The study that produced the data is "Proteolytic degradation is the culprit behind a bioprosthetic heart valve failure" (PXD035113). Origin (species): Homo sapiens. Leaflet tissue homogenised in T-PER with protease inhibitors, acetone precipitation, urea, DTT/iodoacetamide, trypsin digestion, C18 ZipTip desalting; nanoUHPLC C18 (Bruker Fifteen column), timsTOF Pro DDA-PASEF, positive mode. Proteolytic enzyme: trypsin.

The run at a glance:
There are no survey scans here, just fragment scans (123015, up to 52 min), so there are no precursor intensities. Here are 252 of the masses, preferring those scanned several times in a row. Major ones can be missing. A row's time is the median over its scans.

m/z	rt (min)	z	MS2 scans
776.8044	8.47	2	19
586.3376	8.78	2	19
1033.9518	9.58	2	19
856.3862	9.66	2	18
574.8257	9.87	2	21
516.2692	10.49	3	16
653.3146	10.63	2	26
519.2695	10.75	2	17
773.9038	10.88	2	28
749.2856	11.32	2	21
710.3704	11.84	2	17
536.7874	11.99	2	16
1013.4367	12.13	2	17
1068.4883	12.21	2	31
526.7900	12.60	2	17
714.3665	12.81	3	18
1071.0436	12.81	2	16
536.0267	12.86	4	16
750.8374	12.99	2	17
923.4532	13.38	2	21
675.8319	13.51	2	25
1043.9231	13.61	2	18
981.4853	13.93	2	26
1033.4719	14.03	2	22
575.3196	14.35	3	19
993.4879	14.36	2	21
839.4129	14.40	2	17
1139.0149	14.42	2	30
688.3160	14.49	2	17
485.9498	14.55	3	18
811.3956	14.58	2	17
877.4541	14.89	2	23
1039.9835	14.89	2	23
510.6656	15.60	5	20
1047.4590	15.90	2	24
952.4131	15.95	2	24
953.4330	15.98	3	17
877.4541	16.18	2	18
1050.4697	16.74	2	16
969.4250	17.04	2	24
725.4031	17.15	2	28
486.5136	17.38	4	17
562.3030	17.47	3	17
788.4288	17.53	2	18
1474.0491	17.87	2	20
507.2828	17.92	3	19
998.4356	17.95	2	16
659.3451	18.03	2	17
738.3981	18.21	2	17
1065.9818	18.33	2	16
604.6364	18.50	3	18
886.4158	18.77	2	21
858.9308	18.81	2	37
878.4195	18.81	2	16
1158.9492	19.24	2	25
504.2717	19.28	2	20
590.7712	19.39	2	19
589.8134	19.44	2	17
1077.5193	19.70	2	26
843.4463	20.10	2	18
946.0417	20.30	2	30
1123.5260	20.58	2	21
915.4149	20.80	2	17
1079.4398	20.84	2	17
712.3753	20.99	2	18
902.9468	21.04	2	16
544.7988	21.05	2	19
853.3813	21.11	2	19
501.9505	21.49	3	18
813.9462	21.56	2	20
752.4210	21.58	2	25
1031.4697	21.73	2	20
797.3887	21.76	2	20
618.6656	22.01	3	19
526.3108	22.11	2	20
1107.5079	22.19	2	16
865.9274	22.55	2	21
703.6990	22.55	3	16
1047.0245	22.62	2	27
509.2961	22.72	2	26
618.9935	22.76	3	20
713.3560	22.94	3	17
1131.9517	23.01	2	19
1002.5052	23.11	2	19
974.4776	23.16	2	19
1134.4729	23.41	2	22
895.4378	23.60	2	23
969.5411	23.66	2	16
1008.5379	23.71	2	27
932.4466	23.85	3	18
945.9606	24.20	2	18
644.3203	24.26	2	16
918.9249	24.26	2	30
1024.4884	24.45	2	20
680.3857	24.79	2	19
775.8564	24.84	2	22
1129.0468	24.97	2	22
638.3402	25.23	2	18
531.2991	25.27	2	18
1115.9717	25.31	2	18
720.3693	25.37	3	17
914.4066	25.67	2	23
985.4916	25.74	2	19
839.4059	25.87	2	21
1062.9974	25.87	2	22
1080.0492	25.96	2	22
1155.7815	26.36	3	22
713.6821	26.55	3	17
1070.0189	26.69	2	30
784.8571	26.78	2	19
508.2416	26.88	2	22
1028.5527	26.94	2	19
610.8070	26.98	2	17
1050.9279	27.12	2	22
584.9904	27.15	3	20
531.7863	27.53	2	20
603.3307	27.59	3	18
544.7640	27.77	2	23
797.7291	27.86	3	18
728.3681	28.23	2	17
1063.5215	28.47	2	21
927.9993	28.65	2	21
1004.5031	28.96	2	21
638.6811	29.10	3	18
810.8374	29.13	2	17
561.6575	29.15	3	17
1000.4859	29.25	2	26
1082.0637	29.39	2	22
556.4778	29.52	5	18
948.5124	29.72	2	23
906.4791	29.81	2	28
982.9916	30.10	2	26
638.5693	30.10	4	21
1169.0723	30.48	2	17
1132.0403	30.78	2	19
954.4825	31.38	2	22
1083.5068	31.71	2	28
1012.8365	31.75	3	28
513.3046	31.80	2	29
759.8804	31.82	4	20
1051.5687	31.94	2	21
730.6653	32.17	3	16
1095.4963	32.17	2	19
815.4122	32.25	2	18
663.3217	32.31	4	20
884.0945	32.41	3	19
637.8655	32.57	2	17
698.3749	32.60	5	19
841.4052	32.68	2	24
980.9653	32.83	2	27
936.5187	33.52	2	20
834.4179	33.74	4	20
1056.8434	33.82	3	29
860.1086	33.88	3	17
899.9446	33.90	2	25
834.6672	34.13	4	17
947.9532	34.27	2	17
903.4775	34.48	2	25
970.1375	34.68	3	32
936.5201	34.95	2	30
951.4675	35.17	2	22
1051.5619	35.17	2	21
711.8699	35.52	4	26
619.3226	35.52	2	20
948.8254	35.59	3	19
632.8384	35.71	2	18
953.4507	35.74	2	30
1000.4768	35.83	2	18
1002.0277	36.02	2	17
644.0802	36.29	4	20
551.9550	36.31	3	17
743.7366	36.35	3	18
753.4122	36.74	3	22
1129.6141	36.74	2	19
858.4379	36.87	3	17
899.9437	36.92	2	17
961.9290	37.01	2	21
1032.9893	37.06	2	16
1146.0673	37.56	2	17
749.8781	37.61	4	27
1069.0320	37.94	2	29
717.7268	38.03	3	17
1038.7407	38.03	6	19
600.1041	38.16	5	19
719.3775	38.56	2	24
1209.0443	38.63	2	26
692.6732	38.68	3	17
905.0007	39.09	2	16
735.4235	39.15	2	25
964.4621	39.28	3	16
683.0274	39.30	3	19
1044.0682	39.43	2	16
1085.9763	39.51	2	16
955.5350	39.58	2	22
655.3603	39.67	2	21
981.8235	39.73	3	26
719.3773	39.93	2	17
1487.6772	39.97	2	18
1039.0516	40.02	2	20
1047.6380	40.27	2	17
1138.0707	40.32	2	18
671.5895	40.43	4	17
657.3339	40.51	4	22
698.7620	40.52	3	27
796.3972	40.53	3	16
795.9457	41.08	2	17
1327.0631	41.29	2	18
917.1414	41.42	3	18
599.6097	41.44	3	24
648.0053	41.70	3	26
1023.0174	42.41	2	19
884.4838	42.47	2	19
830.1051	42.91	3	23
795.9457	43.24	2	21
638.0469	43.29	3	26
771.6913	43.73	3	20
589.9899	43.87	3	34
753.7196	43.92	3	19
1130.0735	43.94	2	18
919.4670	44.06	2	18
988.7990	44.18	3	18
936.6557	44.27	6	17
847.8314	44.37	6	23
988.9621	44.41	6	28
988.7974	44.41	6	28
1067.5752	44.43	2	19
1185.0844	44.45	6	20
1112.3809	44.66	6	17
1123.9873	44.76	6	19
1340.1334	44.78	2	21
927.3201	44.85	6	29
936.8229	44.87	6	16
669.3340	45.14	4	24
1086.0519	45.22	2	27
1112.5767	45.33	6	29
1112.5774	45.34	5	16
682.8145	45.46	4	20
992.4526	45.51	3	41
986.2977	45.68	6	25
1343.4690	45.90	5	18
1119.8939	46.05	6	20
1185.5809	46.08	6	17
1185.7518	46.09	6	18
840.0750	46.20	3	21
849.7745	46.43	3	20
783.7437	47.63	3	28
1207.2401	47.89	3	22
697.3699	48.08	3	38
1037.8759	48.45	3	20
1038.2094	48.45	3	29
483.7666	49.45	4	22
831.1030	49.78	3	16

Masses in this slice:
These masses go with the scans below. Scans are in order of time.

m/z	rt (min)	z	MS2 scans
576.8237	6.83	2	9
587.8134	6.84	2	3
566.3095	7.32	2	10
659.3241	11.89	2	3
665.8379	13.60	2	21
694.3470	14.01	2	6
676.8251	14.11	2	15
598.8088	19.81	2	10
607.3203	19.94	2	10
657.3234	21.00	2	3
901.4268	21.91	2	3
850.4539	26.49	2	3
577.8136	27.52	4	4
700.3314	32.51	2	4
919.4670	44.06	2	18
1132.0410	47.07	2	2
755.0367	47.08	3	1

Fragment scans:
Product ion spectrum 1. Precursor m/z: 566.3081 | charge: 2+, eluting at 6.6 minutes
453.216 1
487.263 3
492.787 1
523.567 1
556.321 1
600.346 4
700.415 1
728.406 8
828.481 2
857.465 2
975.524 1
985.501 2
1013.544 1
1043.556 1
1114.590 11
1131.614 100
Marked peaks:
parent: 1131.614
b7: 728.406
b6: 600.346
b5: 487.263
b9: 985.501
y9: 975.524
a7: 700.415
Peptide call: RSAATLQQEK
How sure: 0.90

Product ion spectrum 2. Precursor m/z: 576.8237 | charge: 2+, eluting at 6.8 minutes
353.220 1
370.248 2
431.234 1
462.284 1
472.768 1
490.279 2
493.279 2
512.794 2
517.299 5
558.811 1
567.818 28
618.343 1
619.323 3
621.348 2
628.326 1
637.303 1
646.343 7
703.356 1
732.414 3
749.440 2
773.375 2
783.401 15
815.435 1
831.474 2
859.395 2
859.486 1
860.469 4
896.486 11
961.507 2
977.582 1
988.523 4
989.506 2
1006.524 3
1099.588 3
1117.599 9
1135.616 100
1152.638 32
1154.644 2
Marked peaks:
parent: 1152.638
parent-H2O++: 567.818
y6: 783.401
y7: 896.486
y5: 646.343
y4: 517.299
b8-H2O: 988.523
b7-NH3: 860.469
b5-NH3: 619.323
b4-NH3: 490.279
y8++: 512.794
b8-NH3: 989.506
b3: 370.248
internal LHEL: 493.279
b5-H2O: 618.343
b7-H2O: 859.486
y5-H2O: 628.326
b3-NH3: 353.220
Peptide call: QKLHELQEK
How sure: 0.99

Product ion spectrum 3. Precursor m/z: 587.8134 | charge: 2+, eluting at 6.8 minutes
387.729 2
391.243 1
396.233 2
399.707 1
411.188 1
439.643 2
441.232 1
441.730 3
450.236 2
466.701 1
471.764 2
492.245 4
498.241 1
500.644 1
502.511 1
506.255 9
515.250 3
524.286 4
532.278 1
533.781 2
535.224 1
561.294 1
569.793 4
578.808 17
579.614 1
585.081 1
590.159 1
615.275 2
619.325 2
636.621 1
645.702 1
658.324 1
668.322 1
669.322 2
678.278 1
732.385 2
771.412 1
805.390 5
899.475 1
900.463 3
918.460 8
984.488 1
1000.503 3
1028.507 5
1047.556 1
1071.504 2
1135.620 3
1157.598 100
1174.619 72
Against scan 2, the neutral mass is about 21.98 Da heavier. Moved by the same mass: that scan's y5 to 668.322, y6 to 805.390, y7 to 918.460.
Marked peaks:
parent: 1174.619
parent-H2O++: 578.808
b8-NH3++: 506.255
y7: 918.460
y6: 805.390
b8: 1028.507
b7-NH3++: 441.730
y7-H2O: 900.463
b7++: 450.236
b7: 899.475
b5: 658.324
y5: 668.322
b7-H2O++: 441.232
b6: 771.412
Peptide call: QKLHELQEK and a sodium ion in place of a proton (+21.982 Da), position not fixed by the fragments
How sure: 0.90

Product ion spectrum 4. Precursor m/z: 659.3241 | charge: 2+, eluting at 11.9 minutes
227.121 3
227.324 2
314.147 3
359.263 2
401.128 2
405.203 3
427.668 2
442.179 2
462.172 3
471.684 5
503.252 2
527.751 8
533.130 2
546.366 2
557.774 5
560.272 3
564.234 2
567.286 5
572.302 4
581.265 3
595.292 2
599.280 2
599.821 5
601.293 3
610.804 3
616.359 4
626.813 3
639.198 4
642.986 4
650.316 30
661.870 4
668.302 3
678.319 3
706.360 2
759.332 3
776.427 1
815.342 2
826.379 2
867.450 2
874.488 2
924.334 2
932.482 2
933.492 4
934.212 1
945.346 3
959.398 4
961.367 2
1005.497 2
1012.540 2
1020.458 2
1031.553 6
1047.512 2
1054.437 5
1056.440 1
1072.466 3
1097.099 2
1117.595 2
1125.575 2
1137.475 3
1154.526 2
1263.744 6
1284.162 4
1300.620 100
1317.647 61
Marked peaks:
parent: 1317.647
parent-H2O++: 650.316
y10-H2O++: 557.774
b9-NH3++: 471.684
b10-H2O: 1054.437
b9: 959.398
b10: 1072.466
b3: 314.147
b8-H2O++: 427.668
b11-NH3: 1154.526
y11++: 595.292
y3: 359.263
y8: 867.450
Peptide call: QGQHFC(cam)GGSLVK
How sure: 0.90

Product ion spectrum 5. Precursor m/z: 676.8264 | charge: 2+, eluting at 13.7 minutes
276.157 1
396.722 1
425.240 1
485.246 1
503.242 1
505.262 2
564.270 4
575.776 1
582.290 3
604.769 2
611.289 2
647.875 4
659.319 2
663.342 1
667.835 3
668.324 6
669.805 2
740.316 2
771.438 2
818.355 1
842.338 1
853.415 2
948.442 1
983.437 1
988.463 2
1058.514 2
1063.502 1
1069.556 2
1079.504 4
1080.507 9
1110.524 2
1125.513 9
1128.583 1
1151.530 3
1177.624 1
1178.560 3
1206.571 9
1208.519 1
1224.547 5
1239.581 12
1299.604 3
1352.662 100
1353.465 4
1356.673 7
Marked peaks:
y10: 1239.581
y9: 1125.513
parent-NH3++: 668.324
y10-H2O++: 611.289
y8: 988.463
y6: 818.355
b8: 948.442
y2: 276.157
Peptide call: INHGILYDEEK with a sodium ion in place of a proton (+21.982 Da) (unlocalised)
How sure: 0.90

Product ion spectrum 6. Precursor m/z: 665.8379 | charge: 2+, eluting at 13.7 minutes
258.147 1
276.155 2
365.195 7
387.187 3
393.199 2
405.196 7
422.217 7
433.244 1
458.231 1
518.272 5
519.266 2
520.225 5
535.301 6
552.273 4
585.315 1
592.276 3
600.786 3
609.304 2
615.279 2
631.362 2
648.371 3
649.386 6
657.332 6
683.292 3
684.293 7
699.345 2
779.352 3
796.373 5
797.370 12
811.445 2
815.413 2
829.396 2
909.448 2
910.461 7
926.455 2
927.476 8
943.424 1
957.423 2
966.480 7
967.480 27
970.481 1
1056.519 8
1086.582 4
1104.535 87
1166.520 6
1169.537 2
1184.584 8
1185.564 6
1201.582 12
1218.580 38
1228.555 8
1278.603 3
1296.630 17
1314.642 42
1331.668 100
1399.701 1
Relative to scan 5, the neutral mass is about 21.98 Da lighter. Shared peaks include scan 5's y2. Shifted by that mass: scan 5's b8 to 926.455, y6 to 796.373, y8 to 966.480.
Marked peaks:
y3: 405.196
y8: 966.480
b3: 365.195
b4: 422.217
b5: 535.301
parent-NH3++: 657.332
y4: 520.225
y6: 796.373
b5-NH3: 518.272
y9++: 552.273
y6-NH3: 779.352
y10-NH3++: 600.786
y3-H2O: 387.187
b6: 648.371
y5: 683.292
y10++: 609.304
y2: 276.155
y7: 909.448
b6-NH3: 631.362
b9-H2O++: 519.266
b8: 926.455
b7: 811.445
y2-H2O: 258.147
Peptide call: INHGILYDEEK
How sure: 0.99

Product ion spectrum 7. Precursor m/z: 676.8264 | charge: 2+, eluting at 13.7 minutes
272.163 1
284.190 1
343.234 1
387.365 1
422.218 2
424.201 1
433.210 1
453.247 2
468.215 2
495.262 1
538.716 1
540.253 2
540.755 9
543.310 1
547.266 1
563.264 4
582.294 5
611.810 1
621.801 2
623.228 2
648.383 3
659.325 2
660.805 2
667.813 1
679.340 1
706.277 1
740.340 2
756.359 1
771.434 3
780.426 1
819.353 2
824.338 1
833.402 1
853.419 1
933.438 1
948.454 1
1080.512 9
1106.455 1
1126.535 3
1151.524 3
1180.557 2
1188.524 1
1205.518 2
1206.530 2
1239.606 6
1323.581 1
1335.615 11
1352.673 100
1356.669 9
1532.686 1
Marked peaks:
y9++: 563.264
b6: 648.383
b10: 1206.530
b4: 422.218
parent-H2O++: 667.813
b10-H2O: 1188.524
Peptide call: INHGILYDEEK with a sodium ion in place of a proton (+21.982 Da) (unlocalised)
How sure: 0.40

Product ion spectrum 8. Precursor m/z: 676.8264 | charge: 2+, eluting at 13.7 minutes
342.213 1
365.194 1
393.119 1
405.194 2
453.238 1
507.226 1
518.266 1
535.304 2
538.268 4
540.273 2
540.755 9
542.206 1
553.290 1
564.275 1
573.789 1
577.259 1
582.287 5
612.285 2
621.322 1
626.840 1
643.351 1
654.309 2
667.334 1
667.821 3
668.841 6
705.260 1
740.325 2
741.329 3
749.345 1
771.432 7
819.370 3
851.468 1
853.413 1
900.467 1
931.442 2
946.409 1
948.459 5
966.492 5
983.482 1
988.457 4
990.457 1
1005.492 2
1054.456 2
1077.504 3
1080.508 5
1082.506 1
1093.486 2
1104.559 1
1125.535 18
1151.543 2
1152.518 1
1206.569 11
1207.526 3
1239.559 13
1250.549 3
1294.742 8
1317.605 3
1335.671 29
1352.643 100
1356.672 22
The same precursor as scan 5 and at about the same time. The peaks in common include that scan's b8, y8, y9 and y10.
Marked peaks:
parent: 1352.643
y9: 1125.535
y10: 1239.559
b8: 948.459
y8: 988.457
parent-H2O++: 667.821
b9: 1077.504
y3: 405.194
y7: 931.442
b5: 535.304
b3: 365.194
y5: 705.260
b5-NH3: 518.266
y4: 542.206
Peptide call: INHGILYDEEK plus a sodium ion in place of a proton (+21.982 Da), site not determined
How sure: 0.90

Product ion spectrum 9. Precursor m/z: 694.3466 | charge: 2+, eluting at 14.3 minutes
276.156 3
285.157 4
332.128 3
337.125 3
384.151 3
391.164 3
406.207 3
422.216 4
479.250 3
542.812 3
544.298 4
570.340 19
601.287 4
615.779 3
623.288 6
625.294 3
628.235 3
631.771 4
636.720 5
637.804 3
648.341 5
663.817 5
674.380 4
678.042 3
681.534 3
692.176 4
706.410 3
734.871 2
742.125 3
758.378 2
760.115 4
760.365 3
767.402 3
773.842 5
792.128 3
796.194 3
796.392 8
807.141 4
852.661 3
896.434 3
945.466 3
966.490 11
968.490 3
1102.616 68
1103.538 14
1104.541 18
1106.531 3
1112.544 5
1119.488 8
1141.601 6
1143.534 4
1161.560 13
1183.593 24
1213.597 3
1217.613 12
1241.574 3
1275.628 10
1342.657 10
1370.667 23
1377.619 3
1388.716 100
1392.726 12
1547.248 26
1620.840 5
Marked peaks: no assignments
Peptide call: none found

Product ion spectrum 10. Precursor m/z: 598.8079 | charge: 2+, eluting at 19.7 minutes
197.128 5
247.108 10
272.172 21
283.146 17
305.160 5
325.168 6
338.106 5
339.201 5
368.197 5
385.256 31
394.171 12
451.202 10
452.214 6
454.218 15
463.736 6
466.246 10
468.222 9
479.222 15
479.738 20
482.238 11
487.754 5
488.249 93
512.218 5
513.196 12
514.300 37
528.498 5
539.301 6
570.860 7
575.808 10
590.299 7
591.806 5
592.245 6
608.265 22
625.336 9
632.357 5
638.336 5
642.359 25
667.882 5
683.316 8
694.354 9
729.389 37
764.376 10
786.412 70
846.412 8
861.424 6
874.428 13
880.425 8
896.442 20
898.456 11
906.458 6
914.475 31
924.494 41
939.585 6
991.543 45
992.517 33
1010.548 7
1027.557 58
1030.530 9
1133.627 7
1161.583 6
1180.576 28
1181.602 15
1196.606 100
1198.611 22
Marked peaks: no assignments
Peptide call: no reliable match

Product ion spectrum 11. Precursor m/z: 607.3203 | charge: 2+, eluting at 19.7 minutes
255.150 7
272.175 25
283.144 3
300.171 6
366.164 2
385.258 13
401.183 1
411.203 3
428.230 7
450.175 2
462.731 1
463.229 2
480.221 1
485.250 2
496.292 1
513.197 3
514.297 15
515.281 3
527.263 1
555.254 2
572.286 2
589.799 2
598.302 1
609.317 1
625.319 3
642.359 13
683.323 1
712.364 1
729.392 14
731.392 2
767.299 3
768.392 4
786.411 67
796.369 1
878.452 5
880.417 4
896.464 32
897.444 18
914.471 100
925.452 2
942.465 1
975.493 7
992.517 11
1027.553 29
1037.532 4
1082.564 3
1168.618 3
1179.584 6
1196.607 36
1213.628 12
Marked peaks:
y8: 914.471
y7: 786.411
y8-H2O: 896.464
y9: 1027.553
y2: 272.175
y8-NH3: 897.444
y4: 514.297
y6: 729.392
y5: 642.359
y3: 385.258
parent: 1213.628
y2-NH3: 255.150
b3: 428.230
b2: 300.171
y7-H2O: 768.392
b3-NH3: 411.203
b8-NH3: 925.452
b4: 485.250
b5: 572.286
b5-NH3: 555.254
y4-H2O: 496.292
b8: 942.465
b6-NH3: 683.323
y6-NH3: 712.364
Peptide call: WLQGSQELPR
How sure: 0.99

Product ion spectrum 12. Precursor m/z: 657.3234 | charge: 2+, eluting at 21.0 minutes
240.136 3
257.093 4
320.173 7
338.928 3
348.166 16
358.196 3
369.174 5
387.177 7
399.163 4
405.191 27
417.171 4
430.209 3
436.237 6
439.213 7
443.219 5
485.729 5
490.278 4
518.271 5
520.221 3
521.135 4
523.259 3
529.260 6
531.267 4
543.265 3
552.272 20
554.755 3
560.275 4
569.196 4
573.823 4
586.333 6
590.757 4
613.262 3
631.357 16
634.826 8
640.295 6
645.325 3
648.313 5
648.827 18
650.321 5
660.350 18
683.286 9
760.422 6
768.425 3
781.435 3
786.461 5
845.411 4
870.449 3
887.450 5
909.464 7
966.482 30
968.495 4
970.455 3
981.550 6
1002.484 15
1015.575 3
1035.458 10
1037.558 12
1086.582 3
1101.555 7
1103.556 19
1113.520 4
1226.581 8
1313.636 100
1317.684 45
Relative to scan 6, the neutral mass is about 17.03 Da lighter. The peaks in common include scan 6's y4, y5, y8 and y9++. Shifted by that mass: that scan's b3 to 348.166, b4 to 405.191, b5 to 518.271, b6 to 631.357.
Marked peaks:
parent: 1313.636
y8: 966.482
b4: 405.191
y9++: 552.272
y9: 1103.556
b3: 348.166
b6: 631.357
y5: 683.286
a3: 320.173
b4-H2O: 387.177
b8: 909.464
b5: 518.271
parent-H2O++: 648.313
a5: 490.278
y4: 520.221
y9-H2O++: 543.265
Peptide call: IN(-nh3)HGILYDEEK
How sure: 0.75

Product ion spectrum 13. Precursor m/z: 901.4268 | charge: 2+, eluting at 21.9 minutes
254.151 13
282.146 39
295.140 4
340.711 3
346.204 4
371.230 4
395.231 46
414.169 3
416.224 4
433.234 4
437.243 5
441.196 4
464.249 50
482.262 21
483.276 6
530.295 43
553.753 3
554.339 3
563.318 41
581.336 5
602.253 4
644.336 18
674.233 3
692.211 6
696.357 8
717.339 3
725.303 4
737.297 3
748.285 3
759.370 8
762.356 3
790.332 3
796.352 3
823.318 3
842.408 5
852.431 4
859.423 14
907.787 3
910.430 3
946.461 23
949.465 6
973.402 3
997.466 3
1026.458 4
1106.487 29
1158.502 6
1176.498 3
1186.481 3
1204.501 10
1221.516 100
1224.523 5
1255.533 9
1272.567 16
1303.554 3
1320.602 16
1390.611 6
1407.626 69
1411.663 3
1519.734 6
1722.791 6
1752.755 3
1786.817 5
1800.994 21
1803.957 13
Marked peaks: no assignments
Peptide call: no confident match

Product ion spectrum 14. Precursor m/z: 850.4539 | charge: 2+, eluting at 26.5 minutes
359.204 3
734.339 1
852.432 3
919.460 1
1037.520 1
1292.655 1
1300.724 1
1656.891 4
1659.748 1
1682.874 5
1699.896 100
Marked peaks:
parent: 1699.896
y13: 1300.724
b12-H2O: 1292.655
b9: 1037.520
Peptide call: (carb)-LQDRGPDVLTATVSGK
How sure: 0.35

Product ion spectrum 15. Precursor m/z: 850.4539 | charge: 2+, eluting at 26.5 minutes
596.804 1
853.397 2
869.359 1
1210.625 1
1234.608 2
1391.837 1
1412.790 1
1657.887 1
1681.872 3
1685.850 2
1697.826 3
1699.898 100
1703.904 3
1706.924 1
Marked peaks: no assignments
Peptide call: no reliable match

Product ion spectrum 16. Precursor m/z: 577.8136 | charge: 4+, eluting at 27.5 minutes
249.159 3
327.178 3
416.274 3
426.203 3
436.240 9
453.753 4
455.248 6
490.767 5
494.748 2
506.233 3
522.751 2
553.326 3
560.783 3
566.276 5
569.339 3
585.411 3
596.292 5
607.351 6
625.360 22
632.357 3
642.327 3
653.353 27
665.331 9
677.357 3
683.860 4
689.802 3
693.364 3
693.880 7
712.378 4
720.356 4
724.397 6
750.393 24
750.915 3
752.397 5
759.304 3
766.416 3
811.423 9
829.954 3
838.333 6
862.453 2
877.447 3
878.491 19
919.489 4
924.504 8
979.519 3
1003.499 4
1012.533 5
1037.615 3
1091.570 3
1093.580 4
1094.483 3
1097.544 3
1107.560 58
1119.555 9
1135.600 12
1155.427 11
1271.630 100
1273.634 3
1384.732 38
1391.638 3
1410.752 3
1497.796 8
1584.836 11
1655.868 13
Marked peaks:
y10: 1271.630
y11: 1384.732
b5: 653.353
y6: 750.393
a5: 625.360
y7: 878.491
y14: 1655.868
y13: 1584.836
b7: 811.423
b8: 924.504
y12: 1497.796
b6: 724.397
y11-H2O++: 683.860
b8-H2O++: 453.753
y5: 693.364
b5++: 327.178
y8: 979.519
Peptide call: RPWNVASLIYETKGEKNFR
How sure: 0.99

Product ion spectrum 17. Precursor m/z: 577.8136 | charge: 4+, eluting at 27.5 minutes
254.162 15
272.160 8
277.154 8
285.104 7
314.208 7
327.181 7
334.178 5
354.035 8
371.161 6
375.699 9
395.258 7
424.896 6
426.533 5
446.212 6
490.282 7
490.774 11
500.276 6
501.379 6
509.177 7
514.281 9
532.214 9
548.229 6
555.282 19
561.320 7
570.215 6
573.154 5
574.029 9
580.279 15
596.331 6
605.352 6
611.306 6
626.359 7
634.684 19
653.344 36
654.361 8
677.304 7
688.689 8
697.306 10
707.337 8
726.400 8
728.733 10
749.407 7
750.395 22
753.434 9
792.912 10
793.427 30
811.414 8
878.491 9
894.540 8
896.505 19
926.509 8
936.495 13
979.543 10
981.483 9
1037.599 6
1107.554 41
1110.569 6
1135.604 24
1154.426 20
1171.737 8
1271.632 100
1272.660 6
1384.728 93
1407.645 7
The same precursor as scan 16 and at about the same time. Recurring here: scan 16's b5, b5++, b7, y6, y7, y10 and y11.
Marked peaks:
y10: 1271.632
y11: 1384.728
b5: 653.344
y6: 750.395
b2: 254.162
y13++: 792.912
y8: 979.543
y6++: 375.699
y7: 878.491
b7: 811.414
internal ASL: 272.160
internal SLI: 314.208
y12++: 749.407
b5++: 327.181
b9: 1037.599
Peptide call: RPWNVASLIYETKGEKNFR
How sure: 0.99

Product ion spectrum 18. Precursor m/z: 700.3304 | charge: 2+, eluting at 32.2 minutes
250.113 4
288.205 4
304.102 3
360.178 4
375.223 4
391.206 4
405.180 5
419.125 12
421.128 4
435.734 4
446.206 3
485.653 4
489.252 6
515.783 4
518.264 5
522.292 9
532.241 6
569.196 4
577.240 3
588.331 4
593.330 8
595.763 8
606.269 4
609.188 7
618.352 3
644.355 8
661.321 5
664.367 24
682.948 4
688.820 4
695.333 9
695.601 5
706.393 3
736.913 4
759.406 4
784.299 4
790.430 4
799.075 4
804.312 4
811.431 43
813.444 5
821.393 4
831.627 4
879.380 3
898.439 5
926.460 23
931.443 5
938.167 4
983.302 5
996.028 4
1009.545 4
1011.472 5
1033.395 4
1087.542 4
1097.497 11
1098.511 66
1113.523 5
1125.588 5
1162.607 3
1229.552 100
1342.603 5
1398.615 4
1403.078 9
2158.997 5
Marked peaks:
y10: 1229.552
y9: 1098.511
y7: 811.431
y6: 664.367
y8: 926.460
internal MD(cam)D: 419.125
y4: 522.292
y5: 593.330
internal DFAA: 405.180
y3: 375.223
y10-H2O++: 606.269
Peptide call: AVMD(cam)DFAAFVEK
How sure: 0.90

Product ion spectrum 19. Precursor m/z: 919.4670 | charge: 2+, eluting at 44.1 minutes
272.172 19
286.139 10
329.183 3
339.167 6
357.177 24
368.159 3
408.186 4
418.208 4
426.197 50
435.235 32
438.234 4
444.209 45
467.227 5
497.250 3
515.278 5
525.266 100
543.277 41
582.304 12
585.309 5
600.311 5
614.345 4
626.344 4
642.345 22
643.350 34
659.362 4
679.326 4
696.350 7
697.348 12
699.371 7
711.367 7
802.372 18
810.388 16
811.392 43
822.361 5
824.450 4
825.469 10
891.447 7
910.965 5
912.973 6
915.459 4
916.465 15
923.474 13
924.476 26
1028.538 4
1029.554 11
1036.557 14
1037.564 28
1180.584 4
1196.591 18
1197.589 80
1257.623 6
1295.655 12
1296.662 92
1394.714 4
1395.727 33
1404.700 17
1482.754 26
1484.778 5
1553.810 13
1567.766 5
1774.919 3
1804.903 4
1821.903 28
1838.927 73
Marked peaks:
b4-H2O: 426.197
b4: 444.209
y6: 811.392
y8: 1037.564
y7: 924.476
b3: 357.177
b3-H2O: 339.167
parent-NH3++: 910.965
y11: 1394.714
a3: 329.183
Peptide call: DLQSLEDILH(cam)QVENK
How sure: 0.20
Next best: DLQSLEDILHQVE(cam)NK [0.15]
These differ only in where the modification sits.

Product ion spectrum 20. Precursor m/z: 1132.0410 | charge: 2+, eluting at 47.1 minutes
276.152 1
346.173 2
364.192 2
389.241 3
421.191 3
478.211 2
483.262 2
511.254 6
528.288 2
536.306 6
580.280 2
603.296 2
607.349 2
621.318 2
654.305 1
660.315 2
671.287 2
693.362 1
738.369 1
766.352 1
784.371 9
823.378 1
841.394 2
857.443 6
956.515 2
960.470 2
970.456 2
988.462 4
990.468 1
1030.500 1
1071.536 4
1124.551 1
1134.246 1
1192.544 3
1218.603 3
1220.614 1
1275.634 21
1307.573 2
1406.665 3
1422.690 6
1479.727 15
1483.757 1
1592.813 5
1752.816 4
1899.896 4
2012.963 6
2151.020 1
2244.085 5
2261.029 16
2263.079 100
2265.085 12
Marked peaks:
parent: 2263.079
y11: 1275.634
y13: 1479.727
b6: 784.371
y17: 2012.963
y7: 857.443
b4: 511.254
y12: 1422.690
y4: 536.306
y14: 1592.813
y9: 1071.536
y16: 1899.896
b8: 988.462
y15: 1752.816
y10: 1218.603
b10: 1192.544
y3: 389.241
internal LFC(cam): 421.191
b12: 1406.665
y5: 607.349
a8: 960.470
y8: 956.515
b5: 671.287
b11: 1307.573
b8-H2O: 970.456
b7: 841.394
b3: 364.192
a4: 483.262
b3-H2O: 346.173
internal FC(cam)LG: 478.211
b6-H2O: 766.352
b7-H2O: 823.378
y2: 276.152
Peptide call: YSLFC(cam)LGFGFDVSYAFLEK
How sure: 0.99

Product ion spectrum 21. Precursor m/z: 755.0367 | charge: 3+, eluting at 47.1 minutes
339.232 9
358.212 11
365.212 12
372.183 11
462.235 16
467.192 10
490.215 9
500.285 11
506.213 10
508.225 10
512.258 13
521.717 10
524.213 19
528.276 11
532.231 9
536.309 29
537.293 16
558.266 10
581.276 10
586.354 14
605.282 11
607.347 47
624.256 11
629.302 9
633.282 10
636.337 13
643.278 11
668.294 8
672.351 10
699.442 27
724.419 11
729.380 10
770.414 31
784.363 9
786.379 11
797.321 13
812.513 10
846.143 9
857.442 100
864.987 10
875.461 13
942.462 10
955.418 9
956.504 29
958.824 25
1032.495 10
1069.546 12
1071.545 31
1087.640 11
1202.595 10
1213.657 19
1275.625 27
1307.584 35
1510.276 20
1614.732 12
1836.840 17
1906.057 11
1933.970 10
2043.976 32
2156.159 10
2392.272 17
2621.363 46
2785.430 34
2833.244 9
The same neutral mass as scan 20, at another charge and at about the same time. The peaks in common include scan 20's b6, b11, y4, y5, y7, y8, y9 and y11.
Marked peaks:
y7: 857.442
y5: 607.347
b11: 1307.584
y9: 1071.545
y6: 770.414
y4: 536.309
y8: 956.504
y11: 1275.625
internal SLFC(cam): 508.225
internal FGFD: 467.192
b6: 784.363
y11-H2O++: 629.302
Peptide call: YSLFC(cam)LGFGFDVSYAFLEK
How sure: 0.90

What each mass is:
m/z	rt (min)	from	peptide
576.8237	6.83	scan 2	QKLHELQEK
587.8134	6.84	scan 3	QKLHELQEK with a sodium ion in place of a proton (+21.982 Da) (unlocalised)
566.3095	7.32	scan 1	RSAATLQQEK
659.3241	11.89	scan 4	QGQHFC(cam)GGSLVK
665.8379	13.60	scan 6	INHGILYDEEK
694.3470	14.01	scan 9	not assigned
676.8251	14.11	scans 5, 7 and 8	INHGILYDEEK with a sodium ion in place of a proton (+21.982 Da) (unlocalised)
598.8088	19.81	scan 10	not assigned
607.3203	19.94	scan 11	WLQGSQELPR
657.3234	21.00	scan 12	IN(-nh3)HGILYDEEK (uncertain)
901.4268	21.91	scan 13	not assigned
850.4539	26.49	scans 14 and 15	(carb)-LQDRGPDVLTATVSGK (only a guess)
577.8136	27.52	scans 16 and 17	RPWNVASLIYETKGEKNFR
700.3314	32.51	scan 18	AVMD(cam)DFAAFVEK
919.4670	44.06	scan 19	DLQSLEDILH(cam)QVENK (only a guess)
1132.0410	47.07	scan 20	YSLFC(cam)LGFGFDVSYAFLEK
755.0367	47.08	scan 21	YSLFC(cam)LGFGFDVSYAFLEK